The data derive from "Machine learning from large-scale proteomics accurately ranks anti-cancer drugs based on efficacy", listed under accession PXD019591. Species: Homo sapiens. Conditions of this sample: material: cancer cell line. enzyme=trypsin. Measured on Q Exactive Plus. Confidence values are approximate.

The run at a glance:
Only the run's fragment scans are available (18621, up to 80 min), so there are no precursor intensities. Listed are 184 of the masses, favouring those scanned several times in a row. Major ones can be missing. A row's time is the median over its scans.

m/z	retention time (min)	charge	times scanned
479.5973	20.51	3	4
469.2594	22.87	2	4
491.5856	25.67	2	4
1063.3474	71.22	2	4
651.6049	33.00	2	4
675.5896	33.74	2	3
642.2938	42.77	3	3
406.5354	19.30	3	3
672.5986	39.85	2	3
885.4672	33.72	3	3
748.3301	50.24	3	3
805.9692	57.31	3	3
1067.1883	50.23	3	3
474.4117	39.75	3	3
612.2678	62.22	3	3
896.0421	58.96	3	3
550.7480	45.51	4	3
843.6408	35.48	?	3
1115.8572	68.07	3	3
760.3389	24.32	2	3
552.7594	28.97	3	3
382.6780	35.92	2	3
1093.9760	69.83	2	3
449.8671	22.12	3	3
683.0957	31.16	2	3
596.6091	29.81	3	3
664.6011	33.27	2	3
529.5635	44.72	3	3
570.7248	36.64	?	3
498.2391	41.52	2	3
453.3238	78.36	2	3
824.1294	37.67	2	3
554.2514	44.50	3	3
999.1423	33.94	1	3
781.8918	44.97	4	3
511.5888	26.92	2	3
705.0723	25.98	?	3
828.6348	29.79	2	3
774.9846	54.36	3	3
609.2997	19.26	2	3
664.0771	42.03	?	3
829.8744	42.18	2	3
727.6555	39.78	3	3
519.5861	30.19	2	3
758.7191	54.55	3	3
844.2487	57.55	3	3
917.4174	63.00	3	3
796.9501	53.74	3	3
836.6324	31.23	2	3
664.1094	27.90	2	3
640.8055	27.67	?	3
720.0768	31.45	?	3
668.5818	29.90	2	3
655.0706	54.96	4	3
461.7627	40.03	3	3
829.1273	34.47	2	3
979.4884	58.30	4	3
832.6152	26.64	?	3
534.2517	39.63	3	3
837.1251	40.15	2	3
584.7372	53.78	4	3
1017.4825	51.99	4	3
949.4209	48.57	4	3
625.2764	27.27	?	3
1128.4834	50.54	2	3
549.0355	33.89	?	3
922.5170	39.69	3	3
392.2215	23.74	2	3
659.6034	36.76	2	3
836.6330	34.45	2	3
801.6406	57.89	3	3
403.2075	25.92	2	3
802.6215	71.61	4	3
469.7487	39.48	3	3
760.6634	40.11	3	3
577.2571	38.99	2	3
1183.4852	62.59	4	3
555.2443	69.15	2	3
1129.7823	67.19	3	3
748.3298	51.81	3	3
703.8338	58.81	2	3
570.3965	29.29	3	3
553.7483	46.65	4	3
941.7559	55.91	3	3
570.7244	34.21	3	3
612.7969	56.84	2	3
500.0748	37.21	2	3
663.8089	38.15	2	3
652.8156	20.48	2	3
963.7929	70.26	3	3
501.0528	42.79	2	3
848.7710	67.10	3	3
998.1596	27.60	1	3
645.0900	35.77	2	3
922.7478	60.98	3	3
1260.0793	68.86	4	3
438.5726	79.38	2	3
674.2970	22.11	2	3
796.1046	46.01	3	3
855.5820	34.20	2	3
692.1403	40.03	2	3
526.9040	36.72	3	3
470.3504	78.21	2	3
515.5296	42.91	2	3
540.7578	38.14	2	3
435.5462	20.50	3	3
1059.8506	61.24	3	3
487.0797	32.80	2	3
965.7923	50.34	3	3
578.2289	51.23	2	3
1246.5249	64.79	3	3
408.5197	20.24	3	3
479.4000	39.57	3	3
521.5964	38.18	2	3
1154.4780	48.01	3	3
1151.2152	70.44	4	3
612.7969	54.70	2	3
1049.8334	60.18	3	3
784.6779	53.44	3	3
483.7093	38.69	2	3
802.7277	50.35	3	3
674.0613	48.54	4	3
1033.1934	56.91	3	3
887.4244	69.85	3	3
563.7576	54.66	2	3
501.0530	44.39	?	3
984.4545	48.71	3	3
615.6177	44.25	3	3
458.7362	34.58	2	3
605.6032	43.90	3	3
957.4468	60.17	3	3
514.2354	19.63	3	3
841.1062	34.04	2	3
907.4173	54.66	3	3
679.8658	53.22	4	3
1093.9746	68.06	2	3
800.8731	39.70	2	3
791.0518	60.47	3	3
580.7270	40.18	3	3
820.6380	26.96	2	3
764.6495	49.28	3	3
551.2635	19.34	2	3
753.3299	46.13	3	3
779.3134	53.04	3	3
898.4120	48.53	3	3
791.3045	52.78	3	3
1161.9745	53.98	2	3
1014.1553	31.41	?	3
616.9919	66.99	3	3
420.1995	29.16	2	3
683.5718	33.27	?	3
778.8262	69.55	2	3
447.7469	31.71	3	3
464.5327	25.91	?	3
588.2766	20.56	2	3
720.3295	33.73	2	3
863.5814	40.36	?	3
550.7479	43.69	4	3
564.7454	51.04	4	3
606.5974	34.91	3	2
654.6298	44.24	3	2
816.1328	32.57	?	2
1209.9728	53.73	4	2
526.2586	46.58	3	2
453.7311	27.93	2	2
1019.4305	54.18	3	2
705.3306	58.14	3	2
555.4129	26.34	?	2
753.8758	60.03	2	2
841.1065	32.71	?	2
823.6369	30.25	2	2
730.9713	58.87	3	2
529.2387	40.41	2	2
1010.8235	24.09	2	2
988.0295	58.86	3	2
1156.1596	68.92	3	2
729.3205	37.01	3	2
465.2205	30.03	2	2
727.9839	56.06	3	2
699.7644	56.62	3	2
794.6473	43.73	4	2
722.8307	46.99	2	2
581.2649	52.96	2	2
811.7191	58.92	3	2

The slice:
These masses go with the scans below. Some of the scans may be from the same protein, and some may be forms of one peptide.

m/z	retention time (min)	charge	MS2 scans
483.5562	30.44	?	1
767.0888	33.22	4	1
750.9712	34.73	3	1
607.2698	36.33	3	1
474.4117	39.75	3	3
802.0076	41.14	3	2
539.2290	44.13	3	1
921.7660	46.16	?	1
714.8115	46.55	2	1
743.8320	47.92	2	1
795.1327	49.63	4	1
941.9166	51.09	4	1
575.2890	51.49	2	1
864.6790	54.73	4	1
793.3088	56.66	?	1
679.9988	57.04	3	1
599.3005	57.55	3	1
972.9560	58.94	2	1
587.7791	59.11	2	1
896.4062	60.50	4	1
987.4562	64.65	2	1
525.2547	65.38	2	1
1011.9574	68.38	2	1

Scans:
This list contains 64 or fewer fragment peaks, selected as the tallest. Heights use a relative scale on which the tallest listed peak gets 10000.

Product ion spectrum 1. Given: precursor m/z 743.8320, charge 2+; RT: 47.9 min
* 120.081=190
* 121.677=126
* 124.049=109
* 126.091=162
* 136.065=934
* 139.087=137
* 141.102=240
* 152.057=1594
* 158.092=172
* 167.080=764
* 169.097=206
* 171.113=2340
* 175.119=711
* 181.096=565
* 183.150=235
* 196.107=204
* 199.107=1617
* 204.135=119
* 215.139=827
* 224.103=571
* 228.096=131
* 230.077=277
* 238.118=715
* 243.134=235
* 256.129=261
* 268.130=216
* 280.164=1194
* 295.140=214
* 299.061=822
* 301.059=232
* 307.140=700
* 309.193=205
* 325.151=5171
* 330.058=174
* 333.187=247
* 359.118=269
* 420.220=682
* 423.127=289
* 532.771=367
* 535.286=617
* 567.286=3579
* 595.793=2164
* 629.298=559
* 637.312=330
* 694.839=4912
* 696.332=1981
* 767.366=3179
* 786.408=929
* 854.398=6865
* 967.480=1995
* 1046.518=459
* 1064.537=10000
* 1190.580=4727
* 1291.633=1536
Fragment assignments: 120.081 (imm. F) | 158.092 (y1-NH3+) | 171.113 (a2+) | 175.119 (y1+) | 181.096 (b2-H2O+) | 199.107 (b2+) | 238.118 (b3-H2O+) | 256.129 (b3+) | 325.151 (b4-H3PO4+) | 333.187 (y3+) | 420.220 (y4+) | 423.127 (b4+) | 532.771 (y10++) | 535.286 (b6-H3PO4+) | 567.286 (y5+) | 595.793 (y12-H3PO4++) | 694.839 (prec-H3PO4++) | 696.332 (y6+) | 767.366 (y7+) | 854.398 (y8+) | 967.480 (y9+) | 1046.518 (y10-H2O+) | 1064.537 (y10+) | 1190.580 (y12-H3PO4+) | 1291.633 (y13-H3PO4+)
Best match: PTGS[Phospho]PLSAEFSGTR (99%)
Protein: Tensin-3 (TNS3, Q68CZ2)

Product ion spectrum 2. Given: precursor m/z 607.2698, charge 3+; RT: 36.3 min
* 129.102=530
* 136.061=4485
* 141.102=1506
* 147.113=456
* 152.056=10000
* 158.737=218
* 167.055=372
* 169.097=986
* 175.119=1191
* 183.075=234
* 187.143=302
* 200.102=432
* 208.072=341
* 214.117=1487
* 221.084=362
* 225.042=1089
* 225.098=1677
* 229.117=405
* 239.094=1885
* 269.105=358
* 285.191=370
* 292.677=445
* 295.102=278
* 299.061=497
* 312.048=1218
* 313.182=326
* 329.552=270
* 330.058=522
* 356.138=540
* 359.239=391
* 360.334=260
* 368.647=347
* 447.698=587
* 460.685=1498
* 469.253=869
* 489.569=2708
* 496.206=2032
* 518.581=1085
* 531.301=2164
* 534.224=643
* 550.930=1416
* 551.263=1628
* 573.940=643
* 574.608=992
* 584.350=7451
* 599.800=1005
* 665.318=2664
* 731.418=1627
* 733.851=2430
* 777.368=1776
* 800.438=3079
Fragment assignments: 141.102 (a2+) | 169.097 (b2+) | 175.119 (y1+) | 225.098 (int SH) | 269.105 (int HM) | 292.677 (y5++) | 356.138 (int SHM) | 359.239 (y3+) | 469.253 (y8-H3PO4++) | 496.206 (b10-H3PO4++) | 574.608 (prec-H3PO4+++) | 584.350 (y5+) | 599.800 (y11-H3PO4++) | 665.318 (y12-H3PO4++) | 731.418 (y6+) | 733.851 (y13-H3PO4++) | 777.368 (y14-H3PO4++) | 800.438 (y7-H3PO4+)
Best match: APSHMSSSHS[Phospho]FPQLAR (95%)
Protein: Angiomotin-like protein 2 (AMOTL2, Q9Y2J4)

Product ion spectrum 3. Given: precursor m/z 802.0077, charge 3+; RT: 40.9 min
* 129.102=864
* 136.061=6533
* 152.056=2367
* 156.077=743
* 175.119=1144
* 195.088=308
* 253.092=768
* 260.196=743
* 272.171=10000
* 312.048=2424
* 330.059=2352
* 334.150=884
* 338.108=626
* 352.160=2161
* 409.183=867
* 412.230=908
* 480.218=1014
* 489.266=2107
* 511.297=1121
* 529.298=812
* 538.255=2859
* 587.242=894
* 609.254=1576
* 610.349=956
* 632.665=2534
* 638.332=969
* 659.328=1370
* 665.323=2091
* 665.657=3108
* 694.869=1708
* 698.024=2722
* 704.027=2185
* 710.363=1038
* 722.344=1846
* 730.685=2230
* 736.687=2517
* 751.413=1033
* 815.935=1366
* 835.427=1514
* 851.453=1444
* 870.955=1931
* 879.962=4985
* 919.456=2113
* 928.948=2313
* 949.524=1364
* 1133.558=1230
Fragment assignments: 175.119 (y1+) | 272.171 (y2+) | 334.150 (b3-H2O+) | 338.108 (int S[Phospho]VA) | 352.160 (b3+) | 409.183 (b4+) | 412.230 (y4-H3PO4+) | 480.218 (b5+) | 511.297 (y5-H3PO4+) | 538.255 (y10-H3PO4++) | 587.242 (y10++) | 609.254 (b6+) | 722.344 (b7+) | 835.427 (b8+) | 1133.558 (b11-H3PO4+)
Best match: VDHGAEIITQS[Phospho]PGRSS[Phospho]VAS[Phospho]PR (50%); alternatively VDHGAEIITQS[Phospho]PGRS[Phospho]SVAS[Phospho]PR (40%)
These differ only in where the modification sits.
Protein: Microtubule-associated protein 2 (MAP2, P11137)

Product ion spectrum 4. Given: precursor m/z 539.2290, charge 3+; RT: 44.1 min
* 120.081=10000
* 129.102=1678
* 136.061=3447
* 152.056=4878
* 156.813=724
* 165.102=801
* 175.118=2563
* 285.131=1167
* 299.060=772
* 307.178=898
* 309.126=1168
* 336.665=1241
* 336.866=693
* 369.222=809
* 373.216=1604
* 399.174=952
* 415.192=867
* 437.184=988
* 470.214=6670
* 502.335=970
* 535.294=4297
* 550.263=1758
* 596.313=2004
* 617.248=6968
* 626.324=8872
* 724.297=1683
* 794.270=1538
Fragment assignments: 120.081 (imm. F) | 175.118 (y1+) | 285.131 (b2+) | 309.126 (b5++) | 373.216 (y3+) | 399.174 (b3+) | 470.214 (b4+) | 617.248 (b5+) | 626.324 (y6-H3PO4+) | 724.297 (y6+)
Best match: HFNAM[Oxidation]FQPSS[Phospho]PTR (75%); alternatively HFNAM[Oxidation]FQPS[Phospho]SPTR (20%)
These differ only in where the modification sits.
Protein: General transcription factor 3C polypeptide 2 (GTF3C2, Q8WUA4)

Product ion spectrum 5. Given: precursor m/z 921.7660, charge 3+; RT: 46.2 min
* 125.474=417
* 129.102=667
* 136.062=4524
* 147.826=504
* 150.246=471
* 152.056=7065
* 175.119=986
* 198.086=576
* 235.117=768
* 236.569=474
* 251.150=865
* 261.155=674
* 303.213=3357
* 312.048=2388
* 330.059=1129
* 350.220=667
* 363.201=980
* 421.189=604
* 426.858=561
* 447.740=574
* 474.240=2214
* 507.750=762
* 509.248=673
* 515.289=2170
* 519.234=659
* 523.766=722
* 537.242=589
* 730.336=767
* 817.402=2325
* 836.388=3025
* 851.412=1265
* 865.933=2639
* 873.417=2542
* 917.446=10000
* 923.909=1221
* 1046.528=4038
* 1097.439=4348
Fragment assignments: 129.102 (y1-H2O+) | 261.155 (y3+) | 363.201 (int PPPA) | 421.189 (y4+) | 507.750 (b11++) | 509.248 (a6+) | 519.234 (b6-H2O+) | 523.766 (y11++) | 537.242 (b6+) | 836.388 (y9+) | 917.446 (b10+) | 923.909 (y19++) | 1046.528 (y11+)
Best match: GGPTSHPSPVPPPASS[Phospho]PSPLSGSALC[Carbamidomethyl]GGK (45%); alternatively GGPTSHPSPVPPPASSPS[Phospho]PLSGSALC[Carbamidomethyl]GGK (35%); alternatively GGPTSHPSPVPPPAS[Phospho]SPSPLSGSALC[Carbamidomethyl]GGK (10%)
These differ only in where the modification sits.
Protein: Transcription initiation factor TFIID subunit 6 (TAF6, P49848)

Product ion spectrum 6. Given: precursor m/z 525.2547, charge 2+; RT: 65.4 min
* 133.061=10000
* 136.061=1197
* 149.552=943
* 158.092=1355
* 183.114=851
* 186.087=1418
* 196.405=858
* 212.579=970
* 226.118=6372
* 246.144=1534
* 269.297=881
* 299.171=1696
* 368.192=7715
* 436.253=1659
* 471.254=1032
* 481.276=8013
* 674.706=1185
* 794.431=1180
Fragment assignments: 133.061 (y1+) | 158.092 (a2+) | 186.087 (b2+) | 226.118 (int PQ) | 246.144 (y2+) | 299.171 (b3+) | 368.192 (b4-H3PO4+) | 471.254 (y4+) | 481.276 (b5-H3PO4+)
Best match: NAIS[Phospho]LPQLN (99%)
Protein: Cdc42 effector protein 1 (CDC42EP1, Q00587)

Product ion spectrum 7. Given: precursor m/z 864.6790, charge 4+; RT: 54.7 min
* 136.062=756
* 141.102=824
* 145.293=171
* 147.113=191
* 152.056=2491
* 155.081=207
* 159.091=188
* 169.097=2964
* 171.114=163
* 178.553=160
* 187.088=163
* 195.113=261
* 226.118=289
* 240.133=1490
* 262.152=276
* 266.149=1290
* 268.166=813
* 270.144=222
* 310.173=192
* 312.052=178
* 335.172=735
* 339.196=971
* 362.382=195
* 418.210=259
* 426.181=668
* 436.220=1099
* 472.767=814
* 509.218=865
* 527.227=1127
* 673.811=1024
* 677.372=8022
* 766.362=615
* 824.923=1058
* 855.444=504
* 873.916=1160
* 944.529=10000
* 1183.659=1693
Fragment assignments: 141.102 (int AP-CO) | 155.081 (int PG) | 169.097 (int AP) | 171.114 (int LG) | 195.113 (int PP) | 226.118 (b3+) | 240.133 (int PAA) | 262.152 (y5++) | 266.149 (int APP) | 268.166 (int LGP) | 270.144 (int TPA) | 426.181 (int PPAC[Carbamidomethyl]) | 472.767 (y10++) | 527.227 (int PPAC[Carbamidomethyl]T) | 677.372 (y7+) | 824.923 (b18-H3PO4++) | 855.444 (y18++) | 873.916 (b18++) | 944.529 (y10+) | 1183.659 (y13+)
Best match: GAPS[Phospho]PGVLGPHASEPQLAPPAC[Carbamidomethyl]TPAAPAVPGPPGPR (45%); alternatively GAPSPGVLGPHAS[Phospho]EPQLAPPAC[Carbamidomethyl]TPAAPAVPGPPGPR (15%)
These differ only in where the modification sits.
Protein: Serine/threonine-protein kinase PAK 4 (PAK4, O96013), if the peptide is right

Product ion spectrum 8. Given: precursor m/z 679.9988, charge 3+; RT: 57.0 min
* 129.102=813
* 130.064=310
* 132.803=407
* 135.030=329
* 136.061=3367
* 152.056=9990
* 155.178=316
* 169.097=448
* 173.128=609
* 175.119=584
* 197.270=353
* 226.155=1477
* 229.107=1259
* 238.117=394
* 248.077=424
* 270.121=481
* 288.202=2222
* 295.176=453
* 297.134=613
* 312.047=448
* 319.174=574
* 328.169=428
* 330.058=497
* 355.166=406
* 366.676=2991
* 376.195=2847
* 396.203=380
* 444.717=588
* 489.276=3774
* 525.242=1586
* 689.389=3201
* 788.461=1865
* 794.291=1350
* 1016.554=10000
Fragment assignments: 175.119 (y1+) | 226.155 (int PK) | 297.134 (b2-H2O+) | 319.174 (y3+) | 328.169 (int PMV) | 376.195 (y4+) | 396.203 (b3-H2O+) | 489.276 (y5+) | 525.242 (b4-H2O+) | 689.389 (y7+) | 788.461 (y8+) | 1016.554 (y10+)
Best match: QWVESS[Phospho]PKPMVSLLGSGR (75%); alternatively QWVES[Phospho]SPKPMVSLLGSGR (15%)
These differ only in where the modification sits.
Protein: Tensin-3 (TNS3, Q68CZ2)

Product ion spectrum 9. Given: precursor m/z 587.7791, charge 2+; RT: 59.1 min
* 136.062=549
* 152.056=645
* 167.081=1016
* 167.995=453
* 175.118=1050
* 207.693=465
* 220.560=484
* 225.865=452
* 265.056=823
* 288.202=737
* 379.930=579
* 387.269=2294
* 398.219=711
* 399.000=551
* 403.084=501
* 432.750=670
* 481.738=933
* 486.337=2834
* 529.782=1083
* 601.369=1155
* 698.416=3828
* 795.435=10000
Fragment assignments: 175.118 (y1+) | 265.056 (int PS[Phospho]) | 288.202 (y2+) | 387.269 (y3+) | 432.750 (y8-H3PO4++) | 481.738 (y8++) | 486.337 (y4+) | 601.369 (y5+) | 698.416 (y6+)
Best match: [Gln->pyro-Glu]-QTPS[Phospho]PDVVLR (95%)
Protein: LIM and calponin homology domains-containing protein 1 (LIMCH1, Q9UPQ0)

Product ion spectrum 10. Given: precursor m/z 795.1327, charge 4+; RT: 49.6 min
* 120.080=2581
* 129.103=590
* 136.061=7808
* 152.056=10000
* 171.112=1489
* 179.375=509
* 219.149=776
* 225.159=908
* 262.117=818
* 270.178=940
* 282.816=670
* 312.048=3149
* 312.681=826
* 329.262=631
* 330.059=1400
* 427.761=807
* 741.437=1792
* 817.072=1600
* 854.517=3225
Fragment assignments: 120.080 (imm. F) | 129.103 (y1-H2O+) | 171.112 (b2+) | 270.178 (b3+) | 427.761 (y7++) | 741.437 (y6+) | 854.517 (y7+)
Best match: IGVFNTSGGSHSGQNS[Phospho]GTLNGGDVINLRPNK (10%); alternatively IGVFNTSGGSHS[Phospho]GQNSGTLNGGDVINLRPNK (10%); alternatively IGVFNTSGGS[Phospho]HSGQNSGTLNGGDVINLRPNK (10%); alternatively IGVFNTS[Phospho]GGSHSGQNSGTLNGGDVINLRPNK (10%)
These differ only in where the modification sits.
Protein: Ras-related protein Rab-23 (RAB23, Q9ULC3), if the peptide is right

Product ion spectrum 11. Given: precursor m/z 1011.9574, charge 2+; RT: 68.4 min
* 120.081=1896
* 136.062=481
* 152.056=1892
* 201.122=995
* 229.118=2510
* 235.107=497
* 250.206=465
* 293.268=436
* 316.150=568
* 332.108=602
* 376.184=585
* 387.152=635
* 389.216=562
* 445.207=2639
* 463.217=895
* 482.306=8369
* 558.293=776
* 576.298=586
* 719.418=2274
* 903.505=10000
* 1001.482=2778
Fragment assignments: 120.081 (imm. F) | 201.122 (a2+) | 229.118 (b2+) | 235.107 (int FS) | 316.150 (int SLD) | 332.108 (int DSE) | 376.184 (b3+) | 445.207 (b4-H2O+) | 463.217 (b4+) | 482.306 (y4+) | 558.293 (b5-H2O+) | 576.298 (b5+) | 719.418 (y7-H3PO4+) | 903.505 (y9-H3PO4+) | 1001.482 (y9+)
Best match: DLFSLDSEDPSPAS[Phospho]PPLR (85%)
Protein: PAXIP1-associated glutamate-rich protein 1 (PAGR1, Q9BTK6)

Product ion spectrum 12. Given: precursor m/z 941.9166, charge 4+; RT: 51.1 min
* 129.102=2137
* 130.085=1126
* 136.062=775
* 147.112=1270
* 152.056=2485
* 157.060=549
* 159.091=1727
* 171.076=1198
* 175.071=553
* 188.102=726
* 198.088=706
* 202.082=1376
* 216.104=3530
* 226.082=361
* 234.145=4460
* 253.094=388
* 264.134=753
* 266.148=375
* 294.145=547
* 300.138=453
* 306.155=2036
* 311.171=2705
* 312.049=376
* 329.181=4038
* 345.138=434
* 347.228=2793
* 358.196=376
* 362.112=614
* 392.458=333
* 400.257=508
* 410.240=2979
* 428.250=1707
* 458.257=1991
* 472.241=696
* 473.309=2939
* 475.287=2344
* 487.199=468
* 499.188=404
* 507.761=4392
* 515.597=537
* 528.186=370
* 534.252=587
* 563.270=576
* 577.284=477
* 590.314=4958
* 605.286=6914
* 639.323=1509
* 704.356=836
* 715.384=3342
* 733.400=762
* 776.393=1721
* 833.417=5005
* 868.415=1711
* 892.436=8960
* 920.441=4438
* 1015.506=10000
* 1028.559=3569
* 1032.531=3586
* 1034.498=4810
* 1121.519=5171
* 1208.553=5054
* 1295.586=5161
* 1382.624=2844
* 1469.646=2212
Fragment assignments: 129.102 (y1-H2O+) | 130.085 (y1-NH3+) | 147.112 (y1+) | 157.060 (int SS-H2O) | 159.091 (imm. W) | 175.071 (int SS) | 188.102 (a2+) | 198.088 (b2-H2O+) | 202.082 (int SN) | 234.145 (y2+) | 266.148 (int APP) | 300.138 (int PMA) | 306.155 (int PAH) | 311.171 (b3-H2O+) | 329.181 (b3+) | 347.228 (y3+) | 358.196 (b7-H2O++) | 362.112 (int PPS[Phospho]) | 400.257 (a4+) | 410.240 (b4-H2O+) | 428.250 (b4+) | 458.257 (y4-NH3+) | 472.241 (b9-H2O++) | 475.287 (y4+) | 507.761 (b10-H2O++) | 534.252 (int PAHPM) | 590.314 (y5+) | 605.286 (int PAHPMA) | 715.384 (b7-H2O+) | 733.400 (b7+) | 776.393 (y6+) | 833.417 (y7+) | 920.441 (y8+) | 1015.506 (b10-NH3+) | 1032.531 (b10+) | 1034.498 (y9+) | 1121.519 (y10+) | 1208.553 (y11+) | 1295.586 (y12+) | 1382.624 (y13+) | 1469.646 (y14+)
Best match: QSLVPAHPMAPPS[Phospho]PSTTSSNNNSSSSSNSGWDQLSK (60%); alternatively QSLVPAHPMAPPSPS[Phospho]TTSSNNNSSSSSNSGWDQLSK (10%); alternatively QSLVPAHPMAPPSPSTTS[Phospho]SNNNSSSSSNSGWDQLSK (10%); alternatively QSLVPAHPMAPPSPSTTSS[Phospho]NNNSSSSSNSGWDQLSK (5%)
These differ only in where the modification sits.
Protein: RNA-binding motif, single-stranded-interacting protein 1 (RBMS1, P29558)

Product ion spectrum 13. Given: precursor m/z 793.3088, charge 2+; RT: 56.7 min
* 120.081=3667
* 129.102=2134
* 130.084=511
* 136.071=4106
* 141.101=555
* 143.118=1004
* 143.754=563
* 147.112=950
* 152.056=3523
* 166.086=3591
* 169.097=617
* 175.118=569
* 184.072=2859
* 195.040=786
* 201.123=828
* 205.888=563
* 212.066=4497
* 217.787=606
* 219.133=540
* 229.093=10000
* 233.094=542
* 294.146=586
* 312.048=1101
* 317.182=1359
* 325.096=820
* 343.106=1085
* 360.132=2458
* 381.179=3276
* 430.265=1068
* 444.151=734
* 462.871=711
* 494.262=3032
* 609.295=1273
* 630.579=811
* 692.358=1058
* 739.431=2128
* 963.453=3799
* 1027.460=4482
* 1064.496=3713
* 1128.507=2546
Fragment assignments: 120.081 (imm. F) | 129.102 (y1-H2O+) | 130.084 (y1-NH3+) | 147.112 (y1+) | 201.123 (int LS) | 212.066 (b2-NH3+) | 229.093 (b2+) | 233.094 (int MT) | 294.146 (y2+) | 317.182 (y3-CH4SO+) | 343.106 (b3-NH3+) | 360.132 (b3+) | 381.179 (y3+) | 430.265 (y4-CH4SO+) | 444.151 (b4-NH3+) | 494.262 (y4+) | 692.358 (y6-CH4SO+) | 1027.460 (y9-H3PO4+) | 1128.507 (y10-H3PO4+)
Best match: NNMTAS[Phospho]MFDLSM[Oxidation]K (98%)
Protein: Rab11 family-interacting protein 1 (RAB11FIP1, Q6WKZ4) (or a close relative)

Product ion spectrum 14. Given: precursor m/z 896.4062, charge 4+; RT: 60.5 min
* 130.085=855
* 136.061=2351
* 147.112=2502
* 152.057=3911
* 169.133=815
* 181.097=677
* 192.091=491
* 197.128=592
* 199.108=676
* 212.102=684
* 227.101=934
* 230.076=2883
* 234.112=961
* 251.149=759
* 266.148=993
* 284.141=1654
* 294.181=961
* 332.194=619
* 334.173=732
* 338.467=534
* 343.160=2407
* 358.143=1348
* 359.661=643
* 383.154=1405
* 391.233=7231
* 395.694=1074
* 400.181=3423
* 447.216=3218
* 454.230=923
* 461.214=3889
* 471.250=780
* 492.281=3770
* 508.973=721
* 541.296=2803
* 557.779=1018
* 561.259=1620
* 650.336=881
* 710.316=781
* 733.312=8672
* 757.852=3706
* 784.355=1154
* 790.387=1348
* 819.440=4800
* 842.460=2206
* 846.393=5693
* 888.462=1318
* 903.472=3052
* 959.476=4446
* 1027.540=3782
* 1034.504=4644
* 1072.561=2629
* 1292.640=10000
Fragment assignments: 130.085 (y1-NH3+) | 147.112 (y1+) | 294.181 (y2+) | 343.160 (int QVD) | 358.143 (b3+) | 391.233 (y3+) | 461.214 (b8++) | 492.281 (y4+) | 757.852 (y13++) | 784.355 (b7+) | 819.440 (y7+) | 888.462 (y8-H3PO4+) | 1034.504 (b9+)
Best match: MPEANQLHLPNLNSQVDS[Phospho]PSSEKS[Phospho]PVMTPFK (70%); alternatively MPEANQLHLPNLNS[Phospho]QVDSPSSEKS[Phospho]PVMTPFK (15%)
These differ only in where the modification sits.
Protein: a variant or close relative of LIM and calponin homology domains-containing protein 1 (LIMCH1, Q9UPQ0)

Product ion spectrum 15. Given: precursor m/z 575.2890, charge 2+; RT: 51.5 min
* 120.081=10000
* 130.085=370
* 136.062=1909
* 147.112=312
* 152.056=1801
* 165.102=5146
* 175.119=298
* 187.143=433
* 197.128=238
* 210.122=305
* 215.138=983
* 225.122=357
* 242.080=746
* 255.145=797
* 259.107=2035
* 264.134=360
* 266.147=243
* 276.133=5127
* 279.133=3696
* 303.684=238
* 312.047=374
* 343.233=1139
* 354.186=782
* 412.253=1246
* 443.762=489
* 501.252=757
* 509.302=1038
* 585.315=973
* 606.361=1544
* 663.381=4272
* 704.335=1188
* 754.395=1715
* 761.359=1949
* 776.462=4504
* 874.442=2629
Fragment assignments: 120.081 (imm. F) | 130.085 (y1-NH3+) | 147.112 (y1+) | 197.128 (int PV) | 259.107 (b2-NH3+) | 276.133 (b2+) | 303.684 (y6-H3PO4++) | 343.233 (y3+) | 412.253 (y4-H3PO4+) | 509.302 (y5-H3PO4+) | 606.361 (y6-H3PO4+) | 663.381 (y7-H3PO4+) | 704.335 (y6+) | 761.359 (y7+) | 776.462 (y8-H3PO4+) | 874.442 (y8+)
Best match: FQLGPPS[Phospho]PVK (99%)
Protein: Securin (PTTG1, O95997) (or a close relative)

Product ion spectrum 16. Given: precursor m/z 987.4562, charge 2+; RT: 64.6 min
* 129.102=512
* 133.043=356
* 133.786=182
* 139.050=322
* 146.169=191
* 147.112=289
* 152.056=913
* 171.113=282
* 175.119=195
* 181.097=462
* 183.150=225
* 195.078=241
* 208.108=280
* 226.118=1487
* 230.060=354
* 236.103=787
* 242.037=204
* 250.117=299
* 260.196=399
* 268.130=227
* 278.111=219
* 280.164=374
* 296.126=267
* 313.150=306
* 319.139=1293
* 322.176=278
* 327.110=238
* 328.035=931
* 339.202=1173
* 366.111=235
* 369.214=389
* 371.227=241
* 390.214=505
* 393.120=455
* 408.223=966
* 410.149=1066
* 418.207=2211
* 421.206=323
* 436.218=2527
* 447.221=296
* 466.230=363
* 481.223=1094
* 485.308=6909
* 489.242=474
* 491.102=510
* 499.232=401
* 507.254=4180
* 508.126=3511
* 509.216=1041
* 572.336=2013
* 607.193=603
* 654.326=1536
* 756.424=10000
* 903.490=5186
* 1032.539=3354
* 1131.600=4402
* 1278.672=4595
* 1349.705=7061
Fragment assignments: 129.102 (y1-H2O+) | 133.043 (a1+) | 147.112 (y1+) | 171.113 (int VA) | 226.118 (int PQ) | 230.060 (b2-H3PO4+) | 260.196 (y2+) | 313.150 (int SPQ) | 327.110 (b3-H3PO4+) | 328.035 (b2+) | 339.202 (int PQL) | 369.214 (int PTVA) | 371.227 (y3-NH3+) | 447.221 (int AFVE) | 485.308 (y4+) | 508.126 (b4-H2O+) | 572.336 (y5+) | 607.193 (b5-H2O+) | 756.424 (y7+) | 903.490 (y8+) | 1032.539 (y9+) | 1131.600 (y10+) | 1278.672 (y11+) | 1349.705 (y12+)
Best match: C[Carbamidomethyl]S[Phospho]PTVAFVEFPSSPQLK (99%)
Protein: LIM and calponin homology domains-containing protein 1 (LIMCH1, Q9UPQ0)

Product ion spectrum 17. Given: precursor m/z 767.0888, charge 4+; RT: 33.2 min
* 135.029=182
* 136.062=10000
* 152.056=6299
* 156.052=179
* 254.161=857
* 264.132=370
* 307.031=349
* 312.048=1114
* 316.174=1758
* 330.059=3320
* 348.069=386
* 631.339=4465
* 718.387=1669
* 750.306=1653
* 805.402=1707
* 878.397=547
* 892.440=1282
Fragment assignments: 254.161 (b2+) | 316.174 (y7++) | 631.339 (y7+) | 805.402 (y9+) | 892.440 (y10+)
Best match: RPT[Phospho]PTFHSSRTS[Phospho]LAGDTSNSSSPASTGAK (5%); alternatively RPT[Phospho]PTFHSS[Phospho]RTSLAGDTSNSSSPASTGAK (5%); alternatively RPT[Phospho]PTFHS[Phospho]SRTSLAGDTSNSSSPASTGAK (5%); alternatively RPT[Phospho]PTFHSSRTSLAGDTS[Phospho]NSSSPASTGAK (5%)
These differ only in where the modification sits.
Protein: Microtubule-actin cross-linking factor 1, isoforms 1/2/3/4/5 (MACF1, Q9UPN3), if the peptide is right

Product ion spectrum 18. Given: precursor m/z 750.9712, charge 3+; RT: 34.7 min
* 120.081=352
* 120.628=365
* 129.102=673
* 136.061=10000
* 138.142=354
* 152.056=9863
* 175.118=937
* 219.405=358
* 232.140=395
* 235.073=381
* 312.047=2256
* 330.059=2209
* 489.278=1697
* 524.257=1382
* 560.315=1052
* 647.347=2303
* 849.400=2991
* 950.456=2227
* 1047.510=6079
Fragment assignments: 175.118 (y1+) | 235.073 (b2+) | 489.278 (y4+) | 524.257 (y10++) | 560.315 (y5+) | 647.347 (y6+) | 849.400 (y8+) | 950.456 (y9+) | 1047.510 (y10+)
Best match: M[Oxidation]SPMGTASGSNS[Phospho]PTSDSASVQR (30%); alternatively M[Oxidation]SPMGTASGS[Phospho]NSPTSDSASVQR (15%); alternatively M[Oxidation]SPMGTAS[Phospho]GSNSPTSDSASVQR (15%); alternatively M[Oxidation]S[Phospho]PMGTASGSNSPTSDSASVQR (10%)
These differ only in where the modification sits.
Protein: AN1-type zinc finger protein 5 (ZFAND5, O76080), if the peptide is right

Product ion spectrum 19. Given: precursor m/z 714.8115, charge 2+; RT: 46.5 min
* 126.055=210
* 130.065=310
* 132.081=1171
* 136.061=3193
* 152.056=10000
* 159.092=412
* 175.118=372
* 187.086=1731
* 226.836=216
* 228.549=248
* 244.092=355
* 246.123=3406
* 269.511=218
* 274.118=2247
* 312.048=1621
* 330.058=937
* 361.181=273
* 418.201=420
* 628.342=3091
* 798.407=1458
Fragment assignments: 159.092 (imm. W) | 175.118 (y1+) | 244.092 (int GGE) | 246.123 (a2+) | 274.118 (b2+) | 361.181 (y3+) | 418.201 (y4+) | 628.342 (y6+) | 798.407 (y8-H3PO4+)
Best match: SWSTATS[Phospho]PLGGER (75%); alternatively SWSTAT[Phospho]SPLGGER (10%)
These differ only in where the modification sits.
Protein: LIM and calponin homology domains-containing protein 1 (LIMCH1, Q9UPQ0)

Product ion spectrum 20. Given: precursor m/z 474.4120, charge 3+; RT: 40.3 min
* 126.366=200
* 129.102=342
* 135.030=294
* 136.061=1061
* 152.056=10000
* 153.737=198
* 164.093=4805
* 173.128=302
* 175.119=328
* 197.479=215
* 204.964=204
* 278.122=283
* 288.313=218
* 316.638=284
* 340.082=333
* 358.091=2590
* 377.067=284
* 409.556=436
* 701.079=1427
Fragment assignments: none
Best match: no peptide assigned

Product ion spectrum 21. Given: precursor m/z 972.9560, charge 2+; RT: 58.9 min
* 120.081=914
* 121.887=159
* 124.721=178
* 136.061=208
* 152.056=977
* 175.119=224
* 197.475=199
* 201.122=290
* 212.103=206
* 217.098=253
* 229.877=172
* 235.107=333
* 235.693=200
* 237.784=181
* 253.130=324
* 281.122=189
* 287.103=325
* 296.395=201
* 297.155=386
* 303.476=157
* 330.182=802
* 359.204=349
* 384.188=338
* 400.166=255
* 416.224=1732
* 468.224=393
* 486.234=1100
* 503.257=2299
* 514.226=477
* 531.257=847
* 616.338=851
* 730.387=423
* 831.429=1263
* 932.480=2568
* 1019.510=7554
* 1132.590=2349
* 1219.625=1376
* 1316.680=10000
Fragment assignments: 120.081 (imm. F) | 175.119 (y1+) | 201.122 (int SL) | 212.103 (int NP) | 217.098 (b2-H2O+) | 235.107 (b2+) | 330.182 (b3-H2O+) | 359.204 (y3+) | 416.224 (y4+) | 486.234 (y5-NH3+) | 503.257 (y5+) | 531.257 (b5-H3PO4+) | 616.338 (y6+) | 730.387 (y7+) | 831.429 (y8+) | 932.480 (y9+) | 1019.510 (y10+) | 1132.590 (y11+) | 1219.625 (y12+) | 1316.680 (y13+)
Best match: FSLS[Phospho]NPSLSTTNLSGPSR (80%); alternatively FS[Phospho]LSNPSLSTTNLSGPSR (20%)
These differ only in where the modification sits.
Protein: CREB-regulated transcription coactivator 3 (CRTC3, Q6UUV7)

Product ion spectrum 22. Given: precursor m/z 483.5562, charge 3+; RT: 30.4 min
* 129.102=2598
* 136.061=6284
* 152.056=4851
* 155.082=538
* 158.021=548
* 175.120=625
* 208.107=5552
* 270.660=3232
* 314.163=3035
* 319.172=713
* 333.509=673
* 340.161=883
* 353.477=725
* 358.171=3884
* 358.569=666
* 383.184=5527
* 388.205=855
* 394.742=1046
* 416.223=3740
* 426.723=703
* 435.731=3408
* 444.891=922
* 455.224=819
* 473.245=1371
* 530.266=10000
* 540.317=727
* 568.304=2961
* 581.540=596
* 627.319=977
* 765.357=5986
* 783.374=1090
Fragment assignments: 175.120 (y1+) | 314.163 (y7++) | 319.172 (y3+) | 340.161 (b4-H2O+) | 358.171 (b4+) | 416.223 (y4+) | 455.224 (b5+) | 473.245 (y5+) | 530.266 (y6+) | 568.304 (b6+) | 627.319 (y7+) | 783.374 (y9-H3PO4+)
Best match: GGKDPLSS[Phospho]PGGPGSR (70%); alternatively GGKDPLS[Phospho]SPGGPGSR (30%)
These differ only in where the modification sits.
Protein: Echinoderm microtubule-associated protein-like 3 (EML3, Q32P44)

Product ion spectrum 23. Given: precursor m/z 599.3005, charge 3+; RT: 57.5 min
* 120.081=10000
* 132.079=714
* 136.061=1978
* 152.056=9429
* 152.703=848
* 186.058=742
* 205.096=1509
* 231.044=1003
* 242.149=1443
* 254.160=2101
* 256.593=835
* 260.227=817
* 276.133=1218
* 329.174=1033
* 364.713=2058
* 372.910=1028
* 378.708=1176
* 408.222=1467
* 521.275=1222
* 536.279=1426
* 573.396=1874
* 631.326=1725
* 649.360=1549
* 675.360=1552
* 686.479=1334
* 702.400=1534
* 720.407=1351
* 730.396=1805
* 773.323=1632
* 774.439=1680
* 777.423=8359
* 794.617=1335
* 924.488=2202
Fragment assignments: 120.081 (imm. F) | 205.096 (int FG) | 242.149 (int LQ) | 254.160 (b2+) | 276.133 (int FGA) | 408.222 (y3+) | 521.275 (b5-H3PO4+) | 536.279 (y4+) | 649.360 (y5+) | 675.360 (b7-H3PO4+) | 720.407 (y6+) | 773.323 (b7+) | 777.423 (y7+) | 924.488 (y8+)
Best match: RPPTS[Phospho]PGVFGALQNFK (85%); alternatively RPPT[Phospho]SPGVFGALQNFK (15%)
These differ only in where the modification sits.
Protein: Lysine-specific demethylase PHF2 (PHF2, O75151)

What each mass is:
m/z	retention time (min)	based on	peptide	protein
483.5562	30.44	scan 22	GGKDPLSS[Phospho]PGGPGSR (site uncertain)	EML3
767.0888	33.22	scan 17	RPT[Phospho]PTFHSSRTS[Phospho]LAGDTSNSSSPASTGAK (only a guess)	MACF1, if the peptide is right
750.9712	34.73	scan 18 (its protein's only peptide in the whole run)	M[Oxidation]SPMGTASGSNS[Phospho]PTSDSASVQR (only a guess)	ZFAND5, if the peptide is right (rests on one peptide)
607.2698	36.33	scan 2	APSHMSSSHS[Phospho]FPQLAR	AMOTL2
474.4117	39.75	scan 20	unlabelled	-
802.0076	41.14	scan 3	VDHGAEIITQS[Phospho]PGRSS[Phospho]VAS[Phospho]PR (site uncertain)	MAP2
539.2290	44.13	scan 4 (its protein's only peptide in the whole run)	HFNAM[Oxidation]FQPSS[Phospho]PTR (site uncertain)	GTF3C2 (rests on one peptide)
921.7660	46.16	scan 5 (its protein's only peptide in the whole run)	GGPTSHPSPVPPPASS[Phospho]PSPLSGSALC[Carbamidomethyl]GGK (site uncertain)	TAF6 (rests on one peptide)
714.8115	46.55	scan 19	SWSTATS[Phospho]PLGGER (site uncertain)	LIMCH1
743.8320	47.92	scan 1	PTGS[Phospho]PLSAEFSGTR	TNS3
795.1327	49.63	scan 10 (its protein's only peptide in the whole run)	IGVFNTSGGSHSGQNS[Phospho]GTLNGGDVINLRPNK (only a guess)	RAB23, if the peptide is right (rests on one peptide)
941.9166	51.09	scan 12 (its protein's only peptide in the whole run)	QSLVPAHPMAPPS[Phospho]PSTTSSNNNSSSSSNSGWDQLSK (site uncertain)	RBMS1 (rests on one peptide)
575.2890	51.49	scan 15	FQLGPPS[Phospho]PVK	PTTG1 (or a close relative)
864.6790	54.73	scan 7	GAPS[Phospho]PGVLGPHASEPQLAPPAC[Carbamidomethyl]TPAAPAVPGPPGPR (only a guess)	PAK4, if the peptide is right
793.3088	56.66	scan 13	NNMTAS[Phospho]MFDLSM[Oxidation]K	RAB11FIP1 (or a close relative)
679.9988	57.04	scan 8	QWVESS[Phospho]PKPMVSLLGSGR (site uncertain)	TNS3
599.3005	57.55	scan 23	RPPTS[Phospho]PGVFGALQNFK (site uncertain)	PHF2
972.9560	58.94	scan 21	FSLS[Phospho]NPSLSTTNLSGPSR (site uncertain)	CRTC3
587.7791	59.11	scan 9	[Gln->pyro-Glu]-QTPS[Phospho]PDVVLR	LIMCH1
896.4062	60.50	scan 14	MPEANQLHLPNLNSQVDS[Phospho]PSSEKS[Phospho]PVMTPFK (site uncertain)	a variant or close relative of LIMCH1
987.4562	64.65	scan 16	C[Carbamidomethyl]S[Phospho]PTVAFVEFPSSPQLK	LIMCH1
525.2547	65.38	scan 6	NAIS[Phospho]LPQLN	CDC42EP1
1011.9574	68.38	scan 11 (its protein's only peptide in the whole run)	DLFSLDSEDPSPAS[Phospho]PPLR	PAGR1 (rests on one peptide)

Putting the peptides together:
- Scans 1 and 8: 2 peptides of Tensin-3 (TNS3, Q68CZ2). These scans cover residues 948-979 of its 1445 residues.
- Scans 9, 14, 16 and 19: 4 peptides of LIM and calponin homology domains-containing protein 1 (LIMCH1, Q9UPQ0) or of its close relatives.